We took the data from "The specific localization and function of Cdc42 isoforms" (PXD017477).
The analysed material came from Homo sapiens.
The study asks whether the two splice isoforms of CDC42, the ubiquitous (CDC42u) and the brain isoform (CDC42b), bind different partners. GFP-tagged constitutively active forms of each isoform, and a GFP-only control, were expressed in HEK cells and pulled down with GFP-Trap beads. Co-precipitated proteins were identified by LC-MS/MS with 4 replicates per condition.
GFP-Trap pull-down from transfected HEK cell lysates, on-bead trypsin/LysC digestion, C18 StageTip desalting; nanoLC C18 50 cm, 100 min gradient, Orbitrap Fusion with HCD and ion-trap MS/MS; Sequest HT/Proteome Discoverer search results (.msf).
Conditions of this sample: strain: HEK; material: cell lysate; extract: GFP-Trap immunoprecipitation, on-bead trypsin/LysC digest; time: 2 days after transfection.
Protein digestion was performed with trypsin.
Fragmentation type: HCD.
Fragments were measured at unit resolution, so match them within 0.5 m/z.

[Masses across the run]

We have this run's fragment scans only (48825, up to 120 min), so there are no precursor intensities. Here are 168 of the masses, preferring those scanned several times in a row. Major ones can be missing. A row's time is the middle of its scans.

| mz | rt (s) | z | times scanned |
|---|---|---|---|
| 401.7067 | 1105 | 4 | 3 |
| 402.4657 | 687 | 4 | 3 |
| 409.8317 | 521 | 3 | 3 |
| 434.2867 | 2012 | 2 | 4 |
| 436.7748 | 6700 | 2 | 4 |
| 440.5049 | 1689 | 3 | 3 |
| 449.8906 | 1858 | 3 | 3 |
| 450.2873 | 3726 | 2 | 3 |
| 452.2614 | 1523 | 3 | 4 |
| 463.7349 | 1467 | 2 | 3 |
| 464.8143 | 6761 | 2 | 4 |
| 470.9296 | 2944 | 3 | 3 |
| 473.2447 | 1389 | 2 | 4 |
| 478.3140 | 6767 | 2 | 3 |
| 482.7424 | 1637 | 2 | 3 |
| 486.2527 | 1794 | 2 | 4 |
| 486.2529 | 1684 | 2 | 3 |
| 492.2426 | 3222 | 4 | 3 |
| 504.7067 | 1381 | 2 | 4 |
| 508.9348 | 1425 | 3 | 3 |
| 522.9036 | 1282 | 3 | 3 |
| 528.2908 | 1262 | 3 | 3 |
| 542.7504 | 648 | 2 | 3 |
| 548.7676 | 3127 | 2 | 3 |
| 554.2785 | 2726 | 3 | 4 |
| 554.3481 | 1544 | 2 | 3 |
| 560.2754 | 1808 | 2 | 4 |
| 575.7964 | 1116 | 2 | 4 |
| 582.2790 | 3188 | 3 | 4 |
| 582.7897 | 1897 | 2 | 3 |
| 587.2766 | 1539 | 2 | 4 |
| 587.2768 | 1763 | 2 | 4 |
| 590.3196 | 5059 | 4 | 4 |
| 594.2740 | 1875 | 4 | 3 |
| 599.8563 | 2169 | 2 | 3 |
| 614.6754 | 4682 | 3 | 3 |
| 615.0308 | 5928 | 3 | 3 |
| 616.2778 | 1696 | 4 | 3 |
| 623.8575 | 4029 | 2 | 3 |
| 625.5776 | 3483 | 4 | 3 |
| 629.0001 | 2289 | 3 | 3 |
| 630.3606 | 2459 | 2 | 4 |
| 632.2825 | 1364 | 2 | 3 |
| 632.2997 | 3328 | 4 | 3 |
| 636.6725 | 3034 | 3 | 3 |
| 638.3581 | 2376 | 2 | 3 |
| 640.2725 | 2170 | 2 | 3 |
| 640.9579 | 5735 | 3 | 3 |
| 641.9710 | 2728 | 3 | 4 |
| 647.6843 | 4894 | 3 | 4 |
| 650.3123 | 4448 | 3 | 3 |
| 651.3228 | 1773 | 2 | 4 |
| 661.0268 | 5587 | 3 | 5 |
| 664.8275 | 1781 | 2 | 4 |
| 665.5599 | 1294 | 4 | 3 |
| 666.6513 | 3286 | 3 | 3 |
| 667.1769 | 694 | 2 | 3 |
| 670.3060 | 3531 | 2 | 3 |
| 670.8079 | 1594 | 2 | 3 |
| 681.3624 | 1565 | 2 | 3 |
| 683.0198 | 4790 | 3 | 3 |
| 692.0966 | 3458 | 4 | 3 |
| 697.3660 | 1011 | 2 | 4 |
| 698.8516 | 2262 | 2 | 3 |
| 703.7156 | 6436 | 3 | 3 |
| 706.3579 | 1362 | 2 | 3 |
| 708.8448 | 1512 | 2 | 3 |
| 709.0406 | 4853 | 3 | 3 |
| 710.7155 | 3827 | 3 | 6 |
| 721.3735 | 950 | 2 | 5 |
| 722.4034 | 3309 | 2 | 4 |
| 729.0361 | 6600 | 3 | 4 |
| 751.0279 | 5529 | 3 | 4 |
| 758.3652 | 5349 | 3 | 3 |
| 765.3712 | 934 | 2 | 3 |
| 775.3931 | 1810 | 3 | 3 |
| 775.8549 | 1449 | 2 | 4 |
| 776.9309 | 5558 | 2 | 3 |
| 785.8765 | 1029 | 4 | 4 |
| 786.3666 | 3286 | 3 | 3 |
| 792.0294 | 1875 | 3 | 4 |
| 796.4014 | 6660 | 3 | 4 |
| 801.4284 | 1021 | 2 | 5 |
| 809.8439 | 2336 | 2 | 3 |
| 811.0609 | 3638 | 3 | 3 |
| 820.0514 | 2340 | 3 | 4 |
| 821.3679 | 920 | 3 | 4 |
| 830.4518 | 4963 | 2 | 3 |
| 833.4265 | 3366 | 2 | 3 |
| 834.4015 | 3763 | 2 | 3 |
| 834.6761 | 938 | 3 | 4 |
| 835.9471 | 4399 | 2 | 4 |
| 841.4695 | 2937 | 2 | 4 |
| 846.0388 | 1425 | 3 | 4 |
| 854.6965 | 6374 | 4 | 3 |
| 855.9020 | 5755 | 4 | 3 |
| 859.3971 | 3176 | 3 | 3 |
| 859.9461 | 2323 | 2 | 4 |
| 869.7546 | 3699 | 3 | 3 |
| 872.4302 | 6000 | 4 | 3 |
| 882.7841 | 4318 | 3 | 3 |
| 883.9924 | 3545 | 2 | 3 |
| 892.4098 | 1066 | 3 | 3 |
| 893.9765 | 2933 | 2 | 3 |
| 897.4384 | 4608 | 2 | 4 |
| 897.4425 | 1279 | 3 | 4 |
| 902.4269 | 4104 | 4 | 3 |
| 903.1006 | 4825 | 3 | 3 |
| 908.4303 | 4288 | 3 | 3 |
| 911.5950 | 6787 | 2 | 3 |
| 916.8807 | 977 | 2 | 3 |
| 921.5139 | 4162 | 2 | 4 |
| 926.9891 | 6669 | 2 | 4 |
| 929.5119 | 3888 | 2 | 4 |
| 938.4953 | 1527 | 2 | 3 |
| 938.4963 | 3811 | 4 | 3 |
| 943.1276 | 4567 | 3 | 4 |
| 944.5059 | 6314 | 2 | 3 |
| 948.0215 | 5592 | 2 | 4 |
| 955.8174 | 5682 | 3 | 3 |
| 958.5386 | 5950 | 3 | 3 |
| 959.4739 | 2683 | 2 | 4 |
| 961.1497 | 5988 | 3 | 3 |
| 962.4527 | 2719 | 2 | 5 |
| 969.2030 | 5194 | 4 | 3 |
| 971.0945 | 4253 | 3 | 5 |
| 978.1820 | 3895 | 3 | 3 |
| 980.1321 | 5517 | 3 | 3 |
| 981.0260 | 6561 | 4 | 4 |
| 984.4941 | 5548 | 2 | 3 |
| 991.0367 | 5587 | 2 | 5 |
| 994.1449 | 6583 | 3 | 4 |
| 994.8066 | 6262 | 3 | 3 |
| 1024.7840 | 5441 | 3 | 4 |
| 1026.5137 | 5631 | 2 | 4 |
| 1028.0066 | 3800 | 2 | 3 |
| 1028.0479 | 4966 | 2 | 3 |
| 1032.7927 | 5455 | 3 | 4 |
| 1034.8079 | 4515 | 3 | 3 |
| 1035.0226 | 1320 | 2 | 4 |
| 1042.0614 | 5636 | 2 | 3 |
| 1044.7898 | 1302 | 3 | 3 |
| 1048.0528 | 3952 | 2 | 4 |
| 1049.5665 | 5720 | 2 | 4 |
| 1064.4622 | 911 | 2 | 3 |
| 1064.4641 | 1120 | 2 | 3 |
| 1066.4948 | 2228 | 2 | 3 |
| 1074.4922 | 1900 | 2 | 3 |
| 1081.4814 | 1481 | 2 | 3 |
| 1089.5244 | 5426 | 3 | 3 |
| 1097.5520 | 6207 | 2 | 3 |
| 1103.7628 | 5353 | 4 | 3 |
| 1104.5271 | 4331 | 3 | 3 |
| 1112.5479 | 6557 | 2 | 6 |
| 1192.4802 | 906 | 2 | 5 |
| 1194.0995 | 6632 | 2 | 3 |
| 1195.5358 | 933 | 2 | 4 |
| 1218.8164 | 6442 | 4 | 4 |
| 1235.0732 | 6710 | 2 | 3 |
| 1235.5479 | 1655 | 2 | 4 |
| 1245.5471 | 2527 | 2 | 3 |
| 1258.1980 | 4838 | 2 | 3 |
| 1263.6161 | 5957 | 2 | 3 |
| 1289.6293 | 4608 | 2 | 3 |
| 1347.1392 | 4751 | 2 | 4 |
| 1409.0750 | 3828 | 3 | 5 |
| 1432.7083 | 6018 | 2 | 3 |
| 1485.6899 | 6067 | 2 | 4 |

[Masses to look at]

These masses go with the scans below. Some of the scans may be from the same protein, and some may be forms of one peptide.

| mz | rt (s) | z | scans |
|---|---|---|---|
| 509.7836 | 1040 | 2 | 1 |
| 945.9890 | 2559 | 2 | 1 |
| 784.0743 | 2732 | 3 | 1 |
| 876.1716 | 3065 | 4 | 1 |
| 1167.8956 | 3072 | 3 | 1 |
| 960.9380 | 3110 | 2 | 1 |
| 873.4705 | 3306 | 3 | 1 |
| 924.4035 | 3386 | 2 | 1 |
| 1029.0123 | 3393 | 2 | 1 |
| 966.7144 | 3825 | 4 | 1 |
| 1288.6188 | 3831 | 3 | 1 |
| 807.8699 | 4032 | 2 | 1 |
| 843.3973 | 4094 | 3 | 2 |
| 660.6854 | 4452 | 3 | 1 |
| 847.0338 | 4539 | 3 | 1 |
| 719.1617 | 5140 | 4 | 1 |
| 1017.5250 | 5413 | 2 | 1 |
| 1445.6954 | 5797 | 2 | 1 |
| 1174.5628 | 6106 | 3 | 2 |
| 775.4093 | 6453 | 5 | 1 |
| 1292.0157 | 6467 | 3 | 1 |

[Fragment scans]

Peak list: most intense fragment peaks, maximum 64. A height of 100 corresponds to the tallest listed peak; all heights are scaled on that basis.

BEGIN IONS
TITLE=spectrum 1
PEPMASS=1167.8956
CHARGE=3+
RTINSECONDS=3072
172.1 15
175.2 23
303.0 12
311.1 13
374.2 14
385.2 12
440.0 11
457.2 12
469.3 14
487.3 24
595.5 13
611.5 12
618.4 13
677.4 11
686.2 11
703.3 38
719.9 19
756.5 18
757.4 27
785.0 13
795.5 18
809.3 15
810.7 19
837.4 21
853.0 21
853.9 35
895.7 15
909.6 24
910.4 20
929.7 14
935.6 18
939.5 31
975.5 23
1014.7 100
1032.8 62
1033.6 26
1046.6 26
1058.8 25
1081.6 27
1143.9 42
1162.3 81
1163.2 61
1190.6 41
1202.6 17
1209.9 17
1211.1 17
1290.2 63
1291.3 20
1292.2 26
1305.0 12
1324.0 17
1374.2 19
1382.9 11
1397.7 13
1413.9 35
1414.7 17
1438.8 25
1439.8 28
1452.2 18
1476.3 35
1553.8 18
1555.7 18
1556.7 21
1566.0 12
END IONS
Candidate sequences:
* NGMAIIRPPGHHAQHSLMDGYCMFNHVAVAAR (confidence 90%)
From: Protein deacetylase HDAC6 (HDAC6, Q9UBN7)
Peak identities: b2 at 172.1; y1 at 175.2; b3 at 303.0; b4 at 374.2; b5-H2O or y5-H2O at 469.3; y5 or b5 at 487.3; y13++ at 719.9; b7 at 756.5; y8 at 837.4; b16++ at 853.0; b17++ at 909.6; b18++ at 975.5; b19++ at 1032.8; p-H2O+++ at 1162.3; y13 at 1438.8; y13 iso1 at 1439.8; y26++ at 1452.2; y14 at 1553.8

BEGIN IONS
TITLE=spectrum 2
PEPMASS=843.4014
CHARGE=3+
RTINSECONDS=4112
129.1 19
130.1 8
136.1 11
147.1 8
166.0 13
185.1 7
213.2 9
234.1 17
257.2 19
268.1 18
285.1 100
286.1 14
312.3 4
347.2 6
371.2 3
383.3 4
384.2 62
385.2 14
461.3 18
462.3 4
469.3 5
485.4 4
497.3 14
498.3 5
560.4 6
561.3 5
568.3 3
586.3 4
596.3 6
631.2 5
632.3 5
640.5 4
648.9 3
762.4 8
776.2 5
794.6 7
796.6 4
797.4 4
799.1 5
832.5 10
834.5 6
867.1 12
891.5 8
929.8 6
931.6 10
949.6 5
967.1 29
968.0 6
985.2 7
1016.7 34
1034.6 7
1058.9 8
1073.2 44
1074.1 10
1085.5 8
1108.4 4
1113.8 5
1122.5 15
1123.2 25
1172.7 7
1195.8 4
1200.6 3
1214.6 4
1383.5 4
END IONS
Candidate sequences:
* FHVIVAECAPFCQGHE[-18.0106]M[+15.9949]AVNLSK (confidence 35%)
From: Translation initiation factor eIF2B subunit beta (EIF2B2, P49770), if the peptide is right
Peak identities: y1-H2O at 129.1; y1 at 147.1; y2 at 234.1; a2 at 257.2; b2-NH3 at 268.1; b2 at 285.1; y3 at 347.2; b3 at 384.2; b3 iso1 at 385.2; y4 at 461.3; y4 iso1 at 462.3; a4 at 469.3; b4 at 497.3; b4 iso1 at 498.3; y5 at 560.4; a5 at 568.3; b5 at 596.3; y6 at 631.2; y12-H2O++ at 648.9; b7 at 796.6; y16++ or b16-H2O++ at 867.1; y17++ at 931.6; b17++ at 949.6; y18++ at 967.1; b18++ at 985.2; y19++ at 1016.7; b19++ at 1034.6; y20++ at 1073.2; y21++ at 1122.5; b11 at 1214.6

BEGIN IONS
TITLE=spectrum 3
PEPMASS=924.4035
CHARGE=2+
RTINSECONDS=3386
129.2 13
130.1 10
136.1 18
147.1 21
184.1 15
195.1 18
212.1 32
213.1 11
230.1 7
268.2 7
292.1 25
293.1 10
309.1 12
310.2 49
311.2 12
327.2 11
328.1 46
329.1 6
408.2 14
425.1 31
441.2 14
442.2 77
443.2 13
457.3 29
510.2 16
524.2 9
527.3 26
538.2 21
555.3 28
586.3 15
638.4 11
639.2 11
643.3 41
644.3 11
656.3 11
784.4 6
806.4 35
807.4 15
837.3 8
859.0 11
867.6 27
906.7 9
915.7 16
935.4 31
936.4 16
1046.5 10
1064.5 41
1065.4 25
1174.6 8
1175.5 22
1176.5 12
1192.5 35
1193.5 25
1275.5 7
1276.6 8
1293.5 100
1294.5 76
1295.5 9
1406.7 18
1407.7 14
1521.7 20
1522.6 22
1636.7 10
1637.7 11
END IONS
Candidate sequences:
* NPDDITQEEYGEFYK (confidence 99%)
From: Heat shock protein HSP 90-beta (HSP90AB1, P08238)
Peak identities: y1-H2O at 129.2; immonium Y at 136.1; y1 at 147.1; a2 at 184.1; b2-NH3 at 195.1; b2 at 212.1; y2-H2O at 292.1; b3-H2O at 309.1; y2 at 310.2; b3 at 327.2; b4-NH3 at 425.1; b4 at 442.2; b4 iso1 at 443.2; y3 at 457.3; a5 at 527.3; b5-NH3 at 538.2; b5 at 555.3; y4 at 586.3; b6-H2O or y10-H2O++ at 638.4; y5 at 643.3; y5 iso1 at 644.3; b6 at 656.3; b7 at 784.4; y6 at 806.4; y6 iso1 at 807.4; y14++ at 867.6; p-H2O++ at 915.7; y7 at 935.4; y7 iso1 at 936.4; y8-H2O at 1046.5; y8 at 1064.5; y8 iso1 at 1065.4; y9-H2O at 1174.6; y9-NH3 at 1175.5; y9-NH3 iso1 at 1176.5; y9 at 1192.5; y9 iso1 at 1193.5; y10-H2O at 1275.5; y10-NH3 at 1276.6; y10 at 1293.5; y10 iso1 at 1294.5; y11 at 1406.7; y11 iso1 at 1407.7; y12 at 1521.7; y12 iso1 at 1522.6; y13 at 1636.7; y13 iso1 at 1637.7

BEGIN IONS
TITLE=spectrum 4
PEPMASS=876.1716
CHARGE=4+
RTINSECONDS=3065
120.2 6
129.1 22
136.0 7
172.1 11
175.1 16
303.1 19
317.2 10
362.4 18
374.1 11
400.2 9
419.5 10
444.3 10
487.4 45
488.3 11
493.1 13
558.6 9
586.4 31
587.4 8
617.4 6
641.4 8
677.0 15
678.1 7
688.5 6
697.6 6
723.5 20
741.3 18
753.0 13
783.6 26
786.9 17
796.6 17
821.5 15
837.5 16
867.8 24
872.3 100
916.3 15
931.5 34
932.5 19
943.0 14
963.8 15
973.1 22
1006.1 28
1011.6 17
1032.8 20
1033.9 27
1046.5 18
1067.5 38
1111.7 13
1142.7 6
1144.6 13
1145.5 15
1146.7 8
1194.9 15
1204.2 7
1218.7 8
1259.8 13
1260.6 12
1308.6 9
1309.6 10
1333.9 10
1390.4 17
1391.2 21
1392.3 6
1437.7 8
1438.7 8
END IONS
The same neutral mass as scan 1, at another charge and at about the same time. Recurring here: that scan's b2, b3, b4, b19++, y1 and y8.
Candidate sequences:
* NGMAIIRPPGHHAQHSLMDGYCMFNHVAVAAR (confidence 90%)
From: Protein deacetylase HDAC6 (HDAC6, Q9UBN7)
Peak identities: immonium F at 120.2; immonium Y at 136.0; b2 at 172.1; y1 at 175.1; b3 at 303.1; y3 at 317.2; y7++ at 362.4; b4 at 374.1; y8++ at 419.5; y5 at 487.4; y5 iso1 at 488.3; y10++ at 558.6; y6 at 586.4; y6 iso1 at 587.4; b12++ at 641.4; b13++ at 677.0; y7 at 723.5; y20+++ or b14++ at 741.3; y21+++ at 786.9; b22+++ at 796.6; y8 at 837.5; y25+++ at 916.3; y17++ at 943.0; b26+++ at 973.1; y27+++ or b27+++ at 1006.1; y18++ at 1011.6; b19++ at 1032.8; y29+++ at 1067.5; b21++ at 1142.7; b11 at 1144.6; y11 at 1218.7; b23++ at 1259.8; b25++ at 1390.4

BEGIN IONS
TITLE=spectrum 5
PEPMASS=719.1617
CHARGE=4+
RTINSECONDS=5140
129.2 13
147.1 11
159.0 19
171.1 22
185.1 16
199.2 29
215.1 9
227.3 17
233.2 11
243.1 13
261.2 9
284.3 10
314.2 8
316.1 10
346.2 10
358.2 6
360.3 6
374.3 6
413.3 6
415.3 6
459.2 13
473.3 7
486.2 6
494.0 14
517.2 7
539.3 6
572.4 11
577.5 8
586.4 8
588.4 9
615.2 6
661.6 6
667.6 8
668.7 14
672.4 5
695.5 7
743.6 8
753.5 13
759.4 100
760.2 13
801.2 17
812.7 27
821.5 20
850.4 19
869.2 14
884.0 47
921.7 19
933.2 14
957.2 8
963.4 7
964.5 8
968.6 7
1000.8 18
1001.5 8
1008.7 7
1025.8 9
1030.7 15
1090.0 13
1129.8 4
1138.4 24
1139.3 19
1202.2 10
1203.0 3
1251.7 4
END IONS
Candidate sequences:
* VAIEWPGANAQLLEIDQKRPLASIIK (confidence 99%)
From: Engulfment and cell motility protein 2 (ELMO2, Q96JJ3)
Peak identities: y1-H2O at 129.2; y1 at 147.1; immonium W at 159.0; b2 at 171.1; y2-NH3 at 243.1; b3 at 284.3; b4 at 413.3; y10++ at 577.5; b7 at 753.5; y21+++ at 759.4; y14++ at 812.7; y22+++ at 821.5; y15++ at 869.2; y16++ at 933.2; y17++ at 968.6; y9-NH3 at 1008.7; y9 or y18++ at 1025.8; y20++ at 1090.0; y21++ at 1138.4

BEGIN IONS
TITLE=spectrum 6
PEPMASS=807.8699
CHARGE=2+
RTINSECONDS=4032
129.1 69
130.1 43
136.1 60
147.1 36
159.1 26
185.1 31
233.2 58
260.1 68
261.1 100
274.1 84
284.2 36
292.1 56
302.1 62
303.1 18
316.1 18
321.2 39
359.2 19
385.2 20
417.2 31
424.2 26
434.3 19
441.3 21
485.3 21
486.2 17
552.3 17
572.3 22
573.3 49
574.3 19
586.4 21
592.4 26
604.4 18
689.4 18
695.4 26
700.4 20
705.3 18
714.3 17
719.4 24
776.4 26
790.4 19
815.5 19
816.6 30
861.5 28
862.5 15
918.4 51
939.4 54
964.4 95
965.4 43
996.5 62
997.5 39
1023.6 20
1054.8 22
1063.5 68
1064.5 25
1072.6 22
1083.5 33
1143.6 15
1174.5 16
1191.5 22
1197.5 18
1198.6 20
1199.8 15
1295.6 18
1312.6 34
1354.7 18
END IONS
Candidate sequences:
* MEYQVCAADMNVLK (confidence 90%)
From: Threonine synthase-like 1 (THNSL1, Q8IYQ7)
Peak identities: y1-H2O at 129.1; immonium Y at 136.1; y1 at 147.1; a2 at 233.2; y2 at 260.1; b2 at 261.1; y3 at 359.2; b3 at 424.2; b4 at 552.3; y5-H2O at 586.4; y5 at 604.4; y6 at 719.4; y7 at 790.4; y8 at 861.5; y8 iso1 at 862.5; y9 at 964.4; y9 iso1 at 965.4; y10 at 1063.5; y10 iso1 at 1064.5; y11-NH3 at 1174.5; y11 at 1191.5; y12 at 1354.7

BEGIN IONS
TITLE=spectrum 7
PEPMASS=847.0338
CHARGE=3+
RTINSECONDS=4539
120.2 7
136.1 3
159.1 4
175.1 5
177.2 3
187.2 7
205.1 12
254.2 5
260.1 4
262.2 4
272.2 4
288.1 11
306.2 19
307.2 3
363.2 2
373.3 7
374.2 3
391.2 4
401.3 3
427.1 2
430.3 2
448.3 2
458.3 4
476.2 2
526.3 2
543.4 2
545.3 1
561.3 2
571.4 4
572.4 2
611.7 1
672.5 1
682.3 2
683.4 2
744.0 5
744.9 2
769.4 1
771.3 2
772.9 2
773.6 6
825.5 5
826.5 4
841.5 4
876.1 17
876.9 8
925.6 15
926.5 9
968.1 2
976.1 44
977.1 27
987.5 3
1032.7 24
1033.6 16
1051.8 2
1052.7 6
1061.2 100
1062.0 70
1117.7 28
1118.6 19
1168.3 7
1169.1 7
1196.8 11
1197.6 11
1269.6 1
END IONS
Candidate sequences:
* FGTLGLTVTYCCRGE[-18.0106]EENMMM[+15.9949]R (confidence 35%)
From: Probable ATP-dependent RNA helicase DDX20 (DDX20, Q9UHI6), if the peptide is right
Peak identities: immonium Y at 136.1; y1 at 175.1; a2 at 177.2; b2-H2O at 187.2; b2 at 205.1; b3-H2O at 288.1; b3 at 306.2; a4 at 391.2; b4-H2O at 401.3; a5 at 448.3; b5-H2O at 458.3; b5 at 476.2; b6-H2O at 571.4; b6-H2O iso1 at 572.4; y12++ at 744.0; y13++ at 825.5; y14++ at 876.1; y15++ at 925.6; y16++ at 976.1; y17++ at 1032.7; y18++ at 1061.2; y19++ at 1117.7; y20++ at 1168.3; y21++ at 1196.8

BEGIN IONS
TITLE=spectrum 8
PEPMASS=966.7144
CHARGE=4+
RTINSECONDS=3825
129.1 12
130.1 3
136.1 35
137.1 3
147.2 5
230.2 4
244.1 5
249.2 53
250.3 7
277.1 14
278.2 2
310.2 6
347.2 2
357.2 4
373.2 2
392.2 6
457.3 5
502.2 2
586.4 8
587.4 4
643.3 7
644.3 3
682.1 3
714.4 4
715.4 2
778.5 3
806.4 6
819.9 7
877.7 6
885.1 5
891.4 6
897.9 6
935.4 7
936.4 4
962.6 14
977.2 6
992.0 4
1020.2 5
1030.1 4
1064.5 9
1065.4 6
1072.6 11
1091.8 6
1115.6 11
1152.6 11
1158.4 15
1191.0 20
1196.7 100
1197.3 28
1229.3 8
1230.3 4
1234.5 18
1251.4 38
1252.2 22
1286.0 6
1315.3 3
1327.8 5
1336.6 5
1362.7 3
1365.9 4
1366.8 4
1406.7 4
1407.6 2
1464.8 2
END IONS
Candidate sequences:
* YIDQEELNKTKPIWTRN(deam)PDDITQEEYGEFYK (confidence 35%)
* YIDQEELNKTKPIWTRNPDDITQEEYGEFYK as its M+1 isotope (confidence 30%)
* YIDQEELNKTKPIWTRNPDDITQ(deam)EEYGEFYK (confidence 15%)
* YIDQEELN(deam)KTKPIWTRNPDDITQEEYGEFYK (confidence 10%)
From: Heat shock protein HSP 90-beta (HSP90AB1, P08238)
Peak identities, assuming the first: y1-H2O at 129.1; immonium Y at 136.1; y1 at 147.2; a2 at 249.2; b2 at 277.1; y2 at 310.2; b3 at 392.2; y3 at 457.3; b4-H2O at 502.2; y4 at 586.4; y4 iso1 at 587.4; y5 at 643.3; y5 iso1 at 644.3; y6 at 806.4; b7 at 891.4; y7 at 935.4; y7 iso1 at 936.4; p-H2O++++ at 962.6; y8 at 1064.5; y8 iso1 at 1065.4; y26+++ at 1072.6; b9-H2O or y27+++ at 1115.6; y28-H2O+++ or y28-NH3+++ at 1152.6; y28+++ at 1158.4; y29-NH3+++ or y29-H2O+++ at 1191.0; y29+++ at 1196.7; b10 or y30+++ at 1234.5; y20++ at 1251.4; b22-H2O++ at 1327.8; b22++ at 1336.6; b11 at 1362.7; y11 at 1406.7; y11 iso1 at 1407.6

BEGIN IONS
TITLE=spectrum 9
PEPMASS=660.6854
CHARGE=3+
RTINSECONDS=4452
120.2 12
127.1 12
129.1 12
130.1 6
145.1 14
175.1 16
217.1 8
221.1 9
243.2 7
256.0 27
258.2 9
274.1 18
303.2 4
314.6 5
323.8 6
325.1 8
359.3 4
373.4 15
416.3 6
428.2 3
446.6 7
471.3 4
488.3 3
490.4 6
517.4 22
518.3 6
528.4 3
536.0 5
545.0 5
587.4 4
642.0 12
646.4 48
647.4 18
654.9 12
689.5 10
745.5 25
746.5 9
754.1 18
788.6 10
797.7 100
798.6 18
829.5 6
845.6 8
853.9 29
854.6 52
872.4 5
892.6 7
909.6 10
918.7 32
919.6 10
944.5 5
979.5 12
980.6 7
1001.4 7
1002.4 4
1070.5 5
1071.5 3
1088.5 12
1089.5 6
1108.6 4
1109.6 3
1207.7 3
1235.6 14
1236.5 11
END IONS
Candidate sequences:
* GSELSERIESFVETLKR (confidence 99%)
From: Translation initiation factor eIF2B subunit beta (EIF2B2, P49770)
Peak identities: immonium F at 120.2; b2-H2O at 127.1; b2 at 145.1; y1 at 175.1; b3-H2O at 256.0; b3 at 274.1; y2 at 303.2; y5++ at 323.8; y6++ at 373.4; y3 at 416.3; y8++ at 490.4; y4 at 517.4; y4 iso1 at 518.3; b10++ at 545.0; y16+++ at 642.0; y5 at 646.4; y5 iso1 at 647.4; p-H2O+++ at 654.9; y11++ at 689.5; y6 at 745.5; y6 iso1 at 746.5; y12++ at 754.1; y13-H2O++ at 788.6; y13++ at 797.7; y14++ at 853.9; b8 at 872.4; y7 at 892.6; y15-H2O++ at 909.6; y15++ at 918.7; y8 at 979.5; y8 iso1 at 980.6; b9 at 1001.4; b9 iso1 at 1002.4; b10-H2O at 1070.5; b10 at 1088.5; b10 iso1 at 1089.5; y9 at 1108.6; y9 iso1 at 1109.6; b11 at 1235.6; b11 iso1 at 1236.5

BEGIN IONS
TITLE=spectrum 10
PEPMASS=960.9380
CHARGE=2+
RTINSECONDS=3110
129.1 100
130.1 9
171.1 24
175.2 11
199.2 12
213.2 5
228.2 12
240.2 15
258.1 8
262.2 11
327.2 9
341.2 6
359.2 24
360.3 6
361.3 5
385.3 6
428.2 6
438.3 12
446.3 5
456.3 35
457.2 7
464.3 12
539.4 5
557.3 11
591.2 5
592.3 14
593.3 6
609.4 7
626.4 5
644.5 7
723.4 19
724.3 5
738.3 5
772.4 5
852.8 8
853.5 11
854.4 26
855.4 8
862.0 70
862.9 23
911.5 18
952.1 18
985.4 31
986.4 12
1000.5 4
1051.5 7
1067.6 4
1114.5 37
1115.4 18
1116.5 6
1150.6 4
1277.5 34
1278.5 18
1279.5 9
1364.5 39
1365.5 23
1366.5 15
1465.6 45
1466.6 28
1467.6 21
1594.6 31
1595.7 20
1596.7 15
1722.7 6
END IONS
Candidate sequences:
* VVKETSYEMMMQCVSR (confidence 90%)
From: Mitochondrial carrier homolog 1 (MTCH1, Q9NZJ7)
Peak identities: a2 at 171.1; y1 at 175.2; b2 at 199.2; y2 at 262.2; b3 at 327.2; y3 at 361.3; a4 at 428.2; b4-H2O at 438.3; y4-H2O at 446.3; b4 at 456.3; b4 iso1 at 457.2; y4 at 464.3; b5-H2O at 539.4; b5 at 557.3; y5 at 592.3; y5 iso1 at 593.3; b6-H2O at 626.4; b6 at 644.5; y6 at 723.4; y6 iso1 at 724.3; y7 at 854.4; y7 iso1 at 855.4; y14++ at 862.0; y15++ at 911.5; p-H2O++ at 952.1; y8 at 985.4; y8 iso1 at 986.4; b9 at 1067.6; y9 at 1114.5; y9 iso1 at 1115.4; y10 at 1277.5; y10 iso1 at 1278.5; y11 at 1364.5; y11 iso1 at 1365.5; y12 at 1465.6; y12 iso1 at 1466.6; y13 at 1594.6; y13 iso1 at 1595.7; y14 at 1722.7

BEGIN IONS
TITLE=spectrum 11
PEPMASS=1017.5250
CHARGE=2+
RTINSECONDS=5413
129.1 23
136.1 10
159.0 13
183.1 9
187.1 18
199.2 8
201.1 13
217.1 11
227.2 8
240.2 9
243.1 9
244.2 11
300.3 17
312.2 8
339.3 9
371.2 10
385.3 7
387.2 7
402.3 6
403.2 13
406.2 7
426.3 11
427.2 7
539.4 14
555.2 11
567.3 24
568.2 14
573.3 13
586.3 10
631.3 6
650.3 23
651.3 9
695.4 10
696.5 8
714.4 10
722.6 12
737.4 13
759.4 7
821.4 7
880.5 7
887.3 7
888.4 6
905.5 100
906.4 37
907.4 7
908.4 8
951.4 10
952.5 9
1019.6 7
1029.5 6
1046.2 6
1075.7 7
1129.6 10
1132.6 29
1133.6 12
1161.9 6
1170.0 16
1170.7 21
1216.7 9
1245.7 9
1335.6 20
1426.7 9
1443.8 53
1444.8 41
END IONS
Candidate sequences:
* SVLCSTPTINIPASPFMQK (confidence 90%)
From: Lymphokine-activated killer T-cell-originated protein kinase (PBK, Q96KB5)
Peak identities: y1-H2O at 129.1; a2 at 159.0; b2 at 187.1; b3 at 300.3; b4-H2O at 385.3; b4 at 403.2; y3 at 406.2; b6-H2O at 573.3; y5 at 650.3; y5 iso1 at 651.3; y13++ at 722.6; y6 at 737.4; y8 at 905.5; y8 iso1 at 906.4; b11 at 1129.6; y10 at 1132.6; y10 iso1 at 1133.6; y11 at 1245.7; y13-NH3 at 1426.7; y13 at 1443.8; y13 iso1 at 1444.8

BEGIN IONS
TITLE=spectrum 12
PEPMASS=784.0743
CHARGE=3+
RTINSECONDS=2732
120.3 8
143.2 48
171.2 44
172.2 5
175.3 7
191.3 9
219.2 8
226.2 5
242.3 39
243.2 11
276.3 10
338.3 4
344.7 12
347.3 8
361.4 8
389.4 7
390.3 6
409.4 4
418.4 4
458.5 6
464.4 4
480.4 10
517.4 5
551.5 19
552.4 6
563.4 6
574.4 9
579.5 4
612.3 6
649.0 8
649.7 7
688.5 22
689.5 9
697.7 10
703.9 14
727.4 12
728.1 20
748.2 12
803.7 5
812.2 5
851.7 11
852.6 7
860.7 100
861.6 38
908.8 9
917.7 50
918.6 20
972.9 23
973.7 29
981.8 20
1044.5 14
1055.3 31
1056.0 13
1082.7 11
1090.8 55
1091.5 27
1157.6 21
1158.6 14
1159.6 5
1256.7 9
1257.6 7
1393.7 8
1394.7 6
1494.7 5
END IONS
Candidate sequences:
* AVAFQNPQTHVIENLHAAAYR (confidence 99%)
From: Cytochrome b-c1 complex subunit 2, mitochondrial (UQCRC2, P22695)
Peak identities: immonium F at 120.3; a2 at 143.2; b2 at 171.2; y1 at 175.3; b3 at 242.3; y5++ at 276.3; y2 at 338.3; y6++ at 344.7; a4 at 361.4; b4 at 389.4; y3 at 409.4; y8++ at 458.5; y4 at 480.4; b5 at 517.4; y5 at 551.5; y5 iso1 at 552.4; y15+++ at 574.4; y10++ at 579.5; y16+++ at 612.3; y6 at 688.5; y6 iso1 at 689.5; y12++ at 697.7; y18+++ at 703.9; y19+++ at 727.4; y13++ at 748.2; y14++ at 812.2; y15-H2O++ at 851.7; y15++ at 860.7; y16-H2O++ at 908.8; y16++ at 917.7; y17++ at 981.8; y9 at 1044.5; y18++ at 1055.3; y19++ at 1090.8; y10 at 1157.6; y10 iso1 at 1158.6; y11 at 1256.7; y11 iso1 at 1257.6; y12 at 1393.7; y12 iso1 at 1394.7; y13 at 1494.7

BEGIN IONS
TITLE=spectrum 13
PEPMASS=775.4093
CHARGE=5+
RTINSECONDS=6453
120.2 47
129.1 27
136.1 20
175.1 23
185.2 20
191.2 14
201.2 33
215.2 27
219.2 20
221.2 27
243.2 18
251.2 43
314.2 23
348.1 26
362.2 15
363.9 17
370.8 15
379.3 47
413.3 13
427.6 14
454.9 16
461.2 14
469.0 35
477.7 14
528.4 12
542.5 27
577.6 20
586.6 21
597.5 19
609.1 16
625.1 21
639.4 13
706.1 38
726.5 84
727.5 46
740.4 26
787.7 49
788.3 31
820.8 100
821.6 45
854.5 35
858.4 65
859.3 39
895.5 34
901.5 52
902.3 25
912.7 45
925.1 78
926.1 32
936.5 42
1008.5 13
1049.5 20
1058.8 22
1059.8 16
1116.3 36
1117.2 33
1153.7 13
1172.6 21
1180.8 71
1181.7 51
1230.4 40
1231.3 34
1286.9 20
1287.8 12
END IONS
Candidate sequences:
* IHQPYTLTFAELVEDYEHYIKEGLEKPVEIIR (confidence 99%)
From: Probable ATP-dependent RNA helicase DDX20 (DDX20, Q9UHI6)
Peak identities: immonium F at 120.2; immonium Y at 136.1; y1 at 175.1; y3++ at 201.2; b2 at 251.2; b3-NH3 at 362.2; y6++ at 363.9; b6++ at 370.8; b3 at 379.3; b8++ at 477.7; y10++ at 577.6; b5 at 639.4; y12++ or y17+++ at 706.1; y6 at 726.5; y6 iso1 at 727.5; b6 at 740.4; y19+++ at 787.7; y20+++ at 820.8; y7 at 854.5; y21+++ at 858.4; y22+++ at 901.5; y15++ at 912.7; y23+++ at 925.1; y17++ at 1058.8; y18++ at 1116.3; y10 at 1153.7; b10 at 1172.6; y19++ at 1180.8; y20++ at 1230.4; y21++ at 1286.9

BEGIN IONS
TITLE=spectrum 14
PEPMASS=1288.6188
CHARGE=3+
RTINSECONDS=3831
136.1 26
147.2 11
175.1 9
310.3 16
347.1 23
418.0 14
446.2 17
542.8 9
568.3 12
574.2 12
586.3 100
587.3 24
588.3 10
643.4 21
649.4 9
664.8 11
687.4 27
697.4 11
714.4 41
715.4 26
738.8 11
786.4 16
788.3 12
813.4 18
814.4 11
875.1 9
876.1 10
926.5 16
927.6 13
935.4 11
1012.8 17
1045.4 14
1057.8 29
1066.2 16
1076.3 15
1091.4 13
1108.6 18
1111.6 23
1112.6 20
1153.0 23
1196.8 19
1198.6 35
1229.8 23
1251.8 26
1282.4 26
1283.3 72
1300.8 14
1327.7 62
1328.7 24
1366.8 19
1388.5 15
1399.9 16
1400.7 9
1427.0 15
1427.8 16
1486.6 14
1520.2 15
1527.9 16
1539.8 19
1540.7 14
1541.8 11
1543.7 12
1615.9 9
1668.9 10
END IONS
Relative to scan 3, the neutral mass is about 2016.04 Da heavier. The peaks in common include scan 3's y1, y2, y4, y5 and y7.
Candidate sequences:
* YIDQEELNKTKPIWTRN(deam)PDDITQEEYGEFYK (confidence 55%)
* YIDQEELN(deam)KTKPIWTRNPDDITQEEYGEFYK (confidence 10%)
These differ only in where the modification sits.
From: Heat shock protein HSP 90-beta (HSP90AB1, P08238), if the peptide is right
Peak identities, assuming the first: immonium Y at 136.1; y1 at 147.2; y2 at 310.3; y4-H2O at 568.3; y4 at 586.3; y4 iso1 at 587.3; y5 at 643.4; b5 at 649.4; y6-H2O at 788.3; y7 at 935.4; b17++ at 1066.2; y29+++ at 1196.8; b20++ at 1229.8; y20++ at 1251.8; b22-H2O++ at 1327.7; y25++ at 1543.7

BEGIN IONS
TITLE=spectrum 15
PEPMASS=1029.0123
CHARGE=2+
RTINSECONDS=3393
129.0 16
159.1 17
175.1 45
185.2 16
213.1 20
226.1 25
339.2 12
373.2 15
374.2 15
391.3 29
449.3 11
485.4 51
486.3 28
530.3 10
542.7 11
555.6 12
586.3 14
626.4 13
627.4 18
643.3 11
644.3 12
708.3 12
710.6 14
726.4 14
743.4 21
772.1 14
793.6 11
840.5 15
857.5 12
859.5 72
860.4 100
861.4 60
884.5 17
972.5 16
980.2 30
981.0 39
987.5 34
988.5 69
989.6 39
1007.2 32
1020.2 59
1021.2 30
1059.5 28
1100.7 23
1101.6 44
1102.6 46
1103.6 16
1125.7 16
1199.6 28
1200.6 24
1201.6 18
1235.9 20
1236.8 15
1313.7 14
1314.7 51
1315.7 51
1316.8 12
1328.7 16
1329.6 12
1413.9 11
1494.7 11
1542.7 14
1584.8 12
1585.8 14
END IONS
Candidate sequences:
* LSVTATRENMAYTVECLR (confidence 90%)
From: Cytochrome b-c1 complex subunit 2, mitochondrial (UQCRC2, P22695)
Peak identities: y1 at 175.1; y3-H2O or a4 at 373.2; y3 at 391.3; b6-H2O at 555.6; y13++ at 793.6; b8-H2O at 840.5; b9 at 972.5; p-H2O++ at 1020.2; y10 at 1199.6; y10 iso1 at 1200.6; y11 at 1328.7; y11 iso1 at 1329.6; y13 at 1585.8

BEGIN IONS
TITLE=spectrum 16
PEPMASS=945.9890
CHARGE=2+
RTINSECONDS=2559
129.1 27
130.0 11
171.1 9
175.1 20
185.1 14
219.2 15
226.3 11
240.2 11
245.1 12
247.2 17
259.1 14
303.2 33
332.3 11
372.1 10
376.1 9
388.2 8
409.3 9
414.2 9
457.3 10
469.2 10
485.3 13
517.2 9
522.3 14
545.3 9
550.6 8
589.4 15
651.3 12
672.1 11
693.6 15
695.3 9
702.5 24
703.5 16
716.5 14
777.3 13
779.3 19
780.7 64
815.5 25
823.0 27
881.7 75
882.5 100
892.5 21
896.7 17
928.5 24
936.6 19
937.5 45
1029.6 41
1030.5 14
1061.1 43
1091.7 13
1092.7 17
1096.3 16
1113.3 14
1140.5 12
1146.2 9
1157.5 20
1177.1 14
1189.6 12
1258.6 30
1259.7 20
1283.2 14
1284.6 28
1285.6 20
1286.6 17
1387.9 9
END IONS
Candidate sequences:
* VFEEKTQHLQELFSR (confidence 99%)
From: Probable ATP-dependent RNA helicase DDX20 (DDX20, Q9UHI6)
Peak identities: y1 at 175.1; a2 at 219.2; y2-NH3 at 245.1; b2 at 247.2; b3 at 376.1; y3 at 409.3; y4 at 522.3; y5 at 651.3; b6-H2O at 716.5; y6 at 779.3; y13++ at 823.0; y7 at 892.5; y14++ at 896.7; y8 at 1029.6; y8 iso1 at 1030.5; y9-NH3 at 1140.5; y9 at 1157.5; y10 at 1258.6; y10 iso1 at 1259.7

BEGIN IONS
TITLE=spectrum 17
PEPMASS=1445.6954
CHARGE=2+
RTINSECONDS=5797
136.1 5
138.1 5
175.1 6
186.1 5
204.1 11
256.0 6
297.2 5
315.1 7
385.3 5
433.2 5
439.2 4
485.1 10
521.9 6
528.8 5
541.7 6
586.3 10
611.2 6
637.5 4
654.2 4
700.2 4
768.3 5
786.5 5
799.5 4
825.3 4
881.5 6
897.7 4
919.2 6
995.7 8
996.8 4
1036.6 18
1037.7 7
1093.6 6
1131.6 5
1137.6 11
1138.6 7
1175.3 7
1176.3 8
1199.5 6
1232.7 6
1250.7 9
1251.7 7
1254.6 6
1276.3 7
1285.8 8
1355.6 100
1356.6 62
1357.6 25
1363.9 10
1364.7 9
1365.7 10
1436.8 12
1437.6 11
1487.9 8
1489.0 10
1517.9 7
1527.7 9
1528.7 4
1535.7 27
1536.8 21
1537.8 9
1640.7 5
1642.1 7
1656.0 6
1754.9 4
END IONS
Candidate sequences: unknown

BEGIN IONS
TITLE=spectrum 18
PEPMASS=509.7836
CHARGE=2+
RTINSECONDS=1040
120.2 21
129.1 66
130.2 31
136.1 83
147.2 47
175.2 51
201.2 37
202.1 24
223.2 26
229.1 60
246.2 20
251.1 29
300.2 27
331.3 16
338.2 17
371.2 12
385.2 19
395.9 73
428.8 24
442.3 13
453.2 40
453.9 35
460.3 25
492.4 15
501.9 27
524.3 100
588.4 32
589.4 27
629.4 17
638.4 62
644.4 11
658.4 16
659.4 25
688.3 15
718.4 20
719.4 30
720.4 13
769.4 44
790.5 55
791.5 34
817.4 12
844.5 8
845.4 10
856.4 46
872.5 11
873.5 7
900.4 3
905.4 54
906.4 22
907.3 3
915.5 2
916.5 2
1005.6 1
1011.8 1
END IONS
Candidate sequences:
* LDAMKELAK (confidence 99%)
From: Engulfment and cell motility protein 2 (ELMO2, Q96JJ3)
Peak identities: y1-H2O at 129.1; y1 at 147.2; a2 at 201.2; b2 at 229.1; b3 at 300.2; y3 at 331.3; y7++ at 395.9; y4-H2O at 442.3; y8++ at 453.2; y4 at 460.3; y5 at 588.4; b6 at 688.3; y6 at 719.4; y6 iso1 at 720.4; y7 at 790.5; y7 iso1 at 791.5; a8 at 844.5; b8 at 872.5; b8 iso1 at 873.5; y8 at 905.4; y8 iso1 at 906.4

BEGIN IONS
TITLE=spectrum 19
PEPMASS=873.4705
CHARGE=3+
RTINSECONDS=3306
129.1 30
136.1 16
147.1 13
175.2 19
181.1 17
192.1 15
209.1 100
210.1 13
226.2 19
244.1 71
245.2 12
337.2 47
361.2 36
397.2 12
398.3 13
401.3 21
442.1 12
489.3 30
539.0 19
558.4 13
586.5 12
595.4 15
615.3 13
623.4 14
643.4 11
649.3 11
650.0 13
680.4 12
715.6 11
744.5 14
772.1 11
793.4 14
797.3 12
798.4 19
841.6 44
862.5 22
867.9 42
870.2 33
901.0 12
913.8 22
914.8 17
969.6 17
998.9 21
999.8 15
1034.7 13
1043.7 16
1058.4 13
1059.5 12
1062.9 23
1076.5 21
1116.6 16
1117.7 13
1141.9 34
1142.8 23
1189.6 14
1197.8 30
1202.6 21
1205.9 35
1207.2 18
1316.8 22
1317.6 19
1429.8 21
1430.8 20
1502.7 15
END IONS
Candidate sequences:
* AHQGTGAGISPVILNSGEGKEVDILR (confidence 99%)
From: mRNA-decapping enzyme 1B (DCP1B, Q8IZD4)
Peak identities: y1 at 175.2; a2 at 181.1; b2 at 209.1; b3 at 337.2; b9++ at 397.2; y3 at 401.3; b11++ at 489.3; b12++ at 539.0; y10++ at 558.4; b13-H2O++ at 586.5; b13++ at 595.4; y5 at 615.3; b7 at 623.4; b8 at 680.4; y13++ at 715.6; y6 at 744.5; y14++ or b17-H2O++ at 772.1; b9 at 793.4; b10-H2O at 862.5; y16++ at 870.2; y17++ at 913.8; y19++ at 998.9; y21++ at 1062.9; b12 at 1076.5; y23++ at 1141.9; b13 at 1189.6; y11 at 1202.6; y24++ at 1205.9; y12 at 1316.8; y12 iso1 at 1317.6; y13 at 1429.8; y13 iso1 at 1430.8

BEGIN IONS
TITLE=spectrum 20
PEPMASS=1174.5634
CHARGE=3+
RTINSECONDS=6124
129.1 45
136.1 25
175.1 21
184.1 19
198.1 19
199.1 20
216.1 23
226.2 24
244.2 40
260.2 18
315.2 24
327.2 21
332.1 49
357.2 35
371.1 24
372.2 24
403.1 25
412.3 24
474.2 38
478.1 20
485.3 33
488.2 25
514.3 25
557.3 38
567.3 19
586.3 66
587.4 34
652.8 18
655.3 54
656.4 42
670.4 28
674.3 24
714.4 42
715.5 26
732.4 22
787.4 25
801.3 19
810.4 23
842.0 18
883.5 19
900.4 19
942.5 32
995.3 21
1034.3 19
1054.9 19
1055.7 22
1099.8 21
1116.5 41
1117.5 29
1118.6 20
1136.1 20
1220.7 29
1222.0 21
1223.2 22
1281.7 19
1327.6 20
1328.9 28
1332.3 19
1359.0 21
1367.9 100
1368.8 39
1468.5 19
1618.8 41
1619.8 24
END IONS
Candidate sequences:
* ICDVGVSLPLDENMTVTDPEACYIGTEPWKPK as its M+1 isotope (confidence 90%)
From: Lymphokine-activated killer T-cell-originated protein kinase (PBK, Q96KB5)
Peak identities: y1-H2O at 129.1; immonium Y at 136.1; b2-H2O at 199.1; b4++ at 216.1; y2-H2O at 226.2; y2 at 244.2; b3 at 332.1; y3 at 372.2; a4 at 403.1; b5 at 488.2; y5 at 655.3; b7 at 674.3; b8 at 787.4; y22+++ at 842.0; y8 at 942.5; y9 at 1055.7; a13 at 1327.6; y24++ at 1367.9; y14 at 1618.8; y14 iso1 at 1619.8

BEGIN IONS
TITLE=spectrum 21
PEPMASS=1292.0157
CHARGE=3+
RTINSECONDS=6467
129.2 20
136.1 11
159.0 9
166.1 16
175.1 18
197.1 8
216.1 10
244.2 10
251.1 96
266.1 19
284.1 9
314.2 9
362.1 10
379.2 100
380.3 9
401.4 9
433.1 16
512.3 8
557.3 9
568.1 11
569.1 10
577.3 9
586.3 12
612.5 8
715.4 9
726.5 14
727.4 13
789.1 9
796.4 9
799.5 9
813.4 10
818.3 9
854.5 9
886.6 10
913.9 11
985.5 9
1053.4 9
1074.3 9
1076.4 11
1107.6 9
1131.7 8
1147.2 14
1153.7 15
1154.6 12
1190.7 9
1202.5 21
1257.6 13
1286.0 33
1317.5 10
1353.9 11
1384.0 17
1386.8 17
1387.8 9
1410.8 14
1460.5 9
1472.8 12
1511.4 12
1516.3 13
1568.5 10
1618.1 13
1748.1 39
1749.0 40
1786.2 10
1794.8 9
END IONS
Candidate sequences:
* IHQPYTLTFAELVEDYEHYIKEGLEKPVEIIR as its M+1 isotope (confidence 90%)
From: Probable ATP-dependent RNA helicase DDX20 (DDX20, Q9UHI6)
Peak identities: immonium Y at 136.1; y1 at 175.1; b2 at 251.1; b3-NH3 at 362.1; b3 at 379.2; b3 iso1 at 380.3; y3 at 401.4; y4-H2O at 512.3; y10++ at 577.3; y5-NH3 at 612.5; y6 at 726.5; y7 at 854.5; y10 at 1153.7; p-H2O+++ at 1286.0; y23++ at 1386.8; y12 at 1410.8; y24++ at 1460.5; y27++ at 1618.1; y29++ at 1748.1

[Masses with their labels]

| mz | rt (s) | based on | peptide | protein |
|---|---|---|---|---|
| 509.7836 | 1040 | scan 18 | LDAMKELAK | ELMO2 |
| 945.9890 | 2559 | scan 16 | VFEEKTQHLQELFSR | DDX20 |
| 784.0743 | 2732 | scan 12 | AVAFQNPQTHVIENLHAAAYR | UQCRC2 |
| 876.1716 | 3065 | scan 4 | NGMAIIRPPGHHAQHSLMDGYCMFNHVAVAAR | HDAC6 |
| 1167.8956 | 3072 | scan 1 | NGMAIIRPPGHHAQHSLMDGYCMFNHVAVAAR | HDAC6 |
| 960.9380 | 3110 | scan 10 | VVKETSYEMMMQCVSR | MTCH1 |
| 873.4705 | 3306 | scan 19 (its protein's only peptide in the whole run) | AHQGTGAGISPVILNSGEGKEVDILR | DCP1B (rests on one peptide) |
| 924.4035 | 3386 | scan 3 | NPDDITQEEYGEFYK | HSP90AB1 |
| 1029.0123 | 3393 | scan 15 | LSVTATRENMAYTVECLR | UQCRC2 |
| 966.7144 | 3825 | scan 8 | YIDQEELNKTKPIWTRN(deam)PDDITQEEYGEFYK (modification uncertain) | HSP90AB1 |
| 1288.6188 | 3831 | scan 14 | YIDQEELNKTKPIWTRN(deam)PDDITQEEYGEFYK (uncertain) | HSP90AB1, if the peptide is right |
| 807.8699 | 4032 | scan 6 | MEYQVCAADMNVLK | THNSL1 |
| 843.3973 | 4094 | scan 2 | FHVIVAECAPFCQGHE[-18.0106]M[+15.9949]AVNLSK (only a guess) | EIF2B2, if the peptide is right |
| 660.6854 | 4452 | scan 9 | GSELSERIESFVETLKR | EIF2B2 |
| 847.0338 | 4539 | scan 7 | FGTLGLTVTYCCRGE[-18.0106]EENMMM[+15.9949]R (only a guess) | DDX20, if the peptide is right |
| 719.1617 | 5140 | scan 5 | VAIEWPGANAQLLEIDQKRPLASIIK | ELMO2 |
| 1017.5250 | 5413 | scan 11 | SVLCSTPTINIPASPFMQK | PBK |
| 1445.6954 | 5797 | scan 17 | unlabelled | - |
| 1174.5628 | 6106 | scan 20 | ICDVGVSLPLDENMTVTDPEACYIGTEPWKPK as its M+1 isotope | PBK |
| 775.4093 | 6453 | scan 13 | IHQPYTLTFAELVEDYEHYIKEGLEKPVEIIR | DDX20 |
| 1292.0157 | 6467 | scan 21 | IHQPYTLTFAELVEDYEHYIKEGLEKPVEIIR as its M+1 isotope | DDX20 |

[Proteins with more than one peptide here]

- Scans 3 and 8: 2 peptides of Heat shock protein HSP 90-beta (HSP90AB1, P08238). These scans cover residues 276-306 of its 724 residues. Scan 14 may belong here too.
- Scans 5 and 18: 2 peptides of Engulfment and cell motility protein 2 (ELMO2, Q96JJ3). These scans cover residues 10-35 and 101-109 of its 720 residues.
- Scans 11 and 20: 2 peptides of Lymphokine-activated killer T-cell-originated protein kinase (PBK, Q96KB5). These scans cover residues 19-37 and 184-215 of its 322 residues.
- Scans 12 and 15: 2 peptides of Cytochrome b-c1 complex subunit 2, mitochondrial (UQCRC2, P22695). These scans cover residues 110-127 and 163-183 of its 453 residues.
- Scans 13, 16 and 21: 2 peptides of Probable ATP-dependent RNA helicase DDX20 (DDX20, Q9UHI6). These scans cover residues 292-306 and 583-614 of its 824 residues. Scan 7 may belong here too.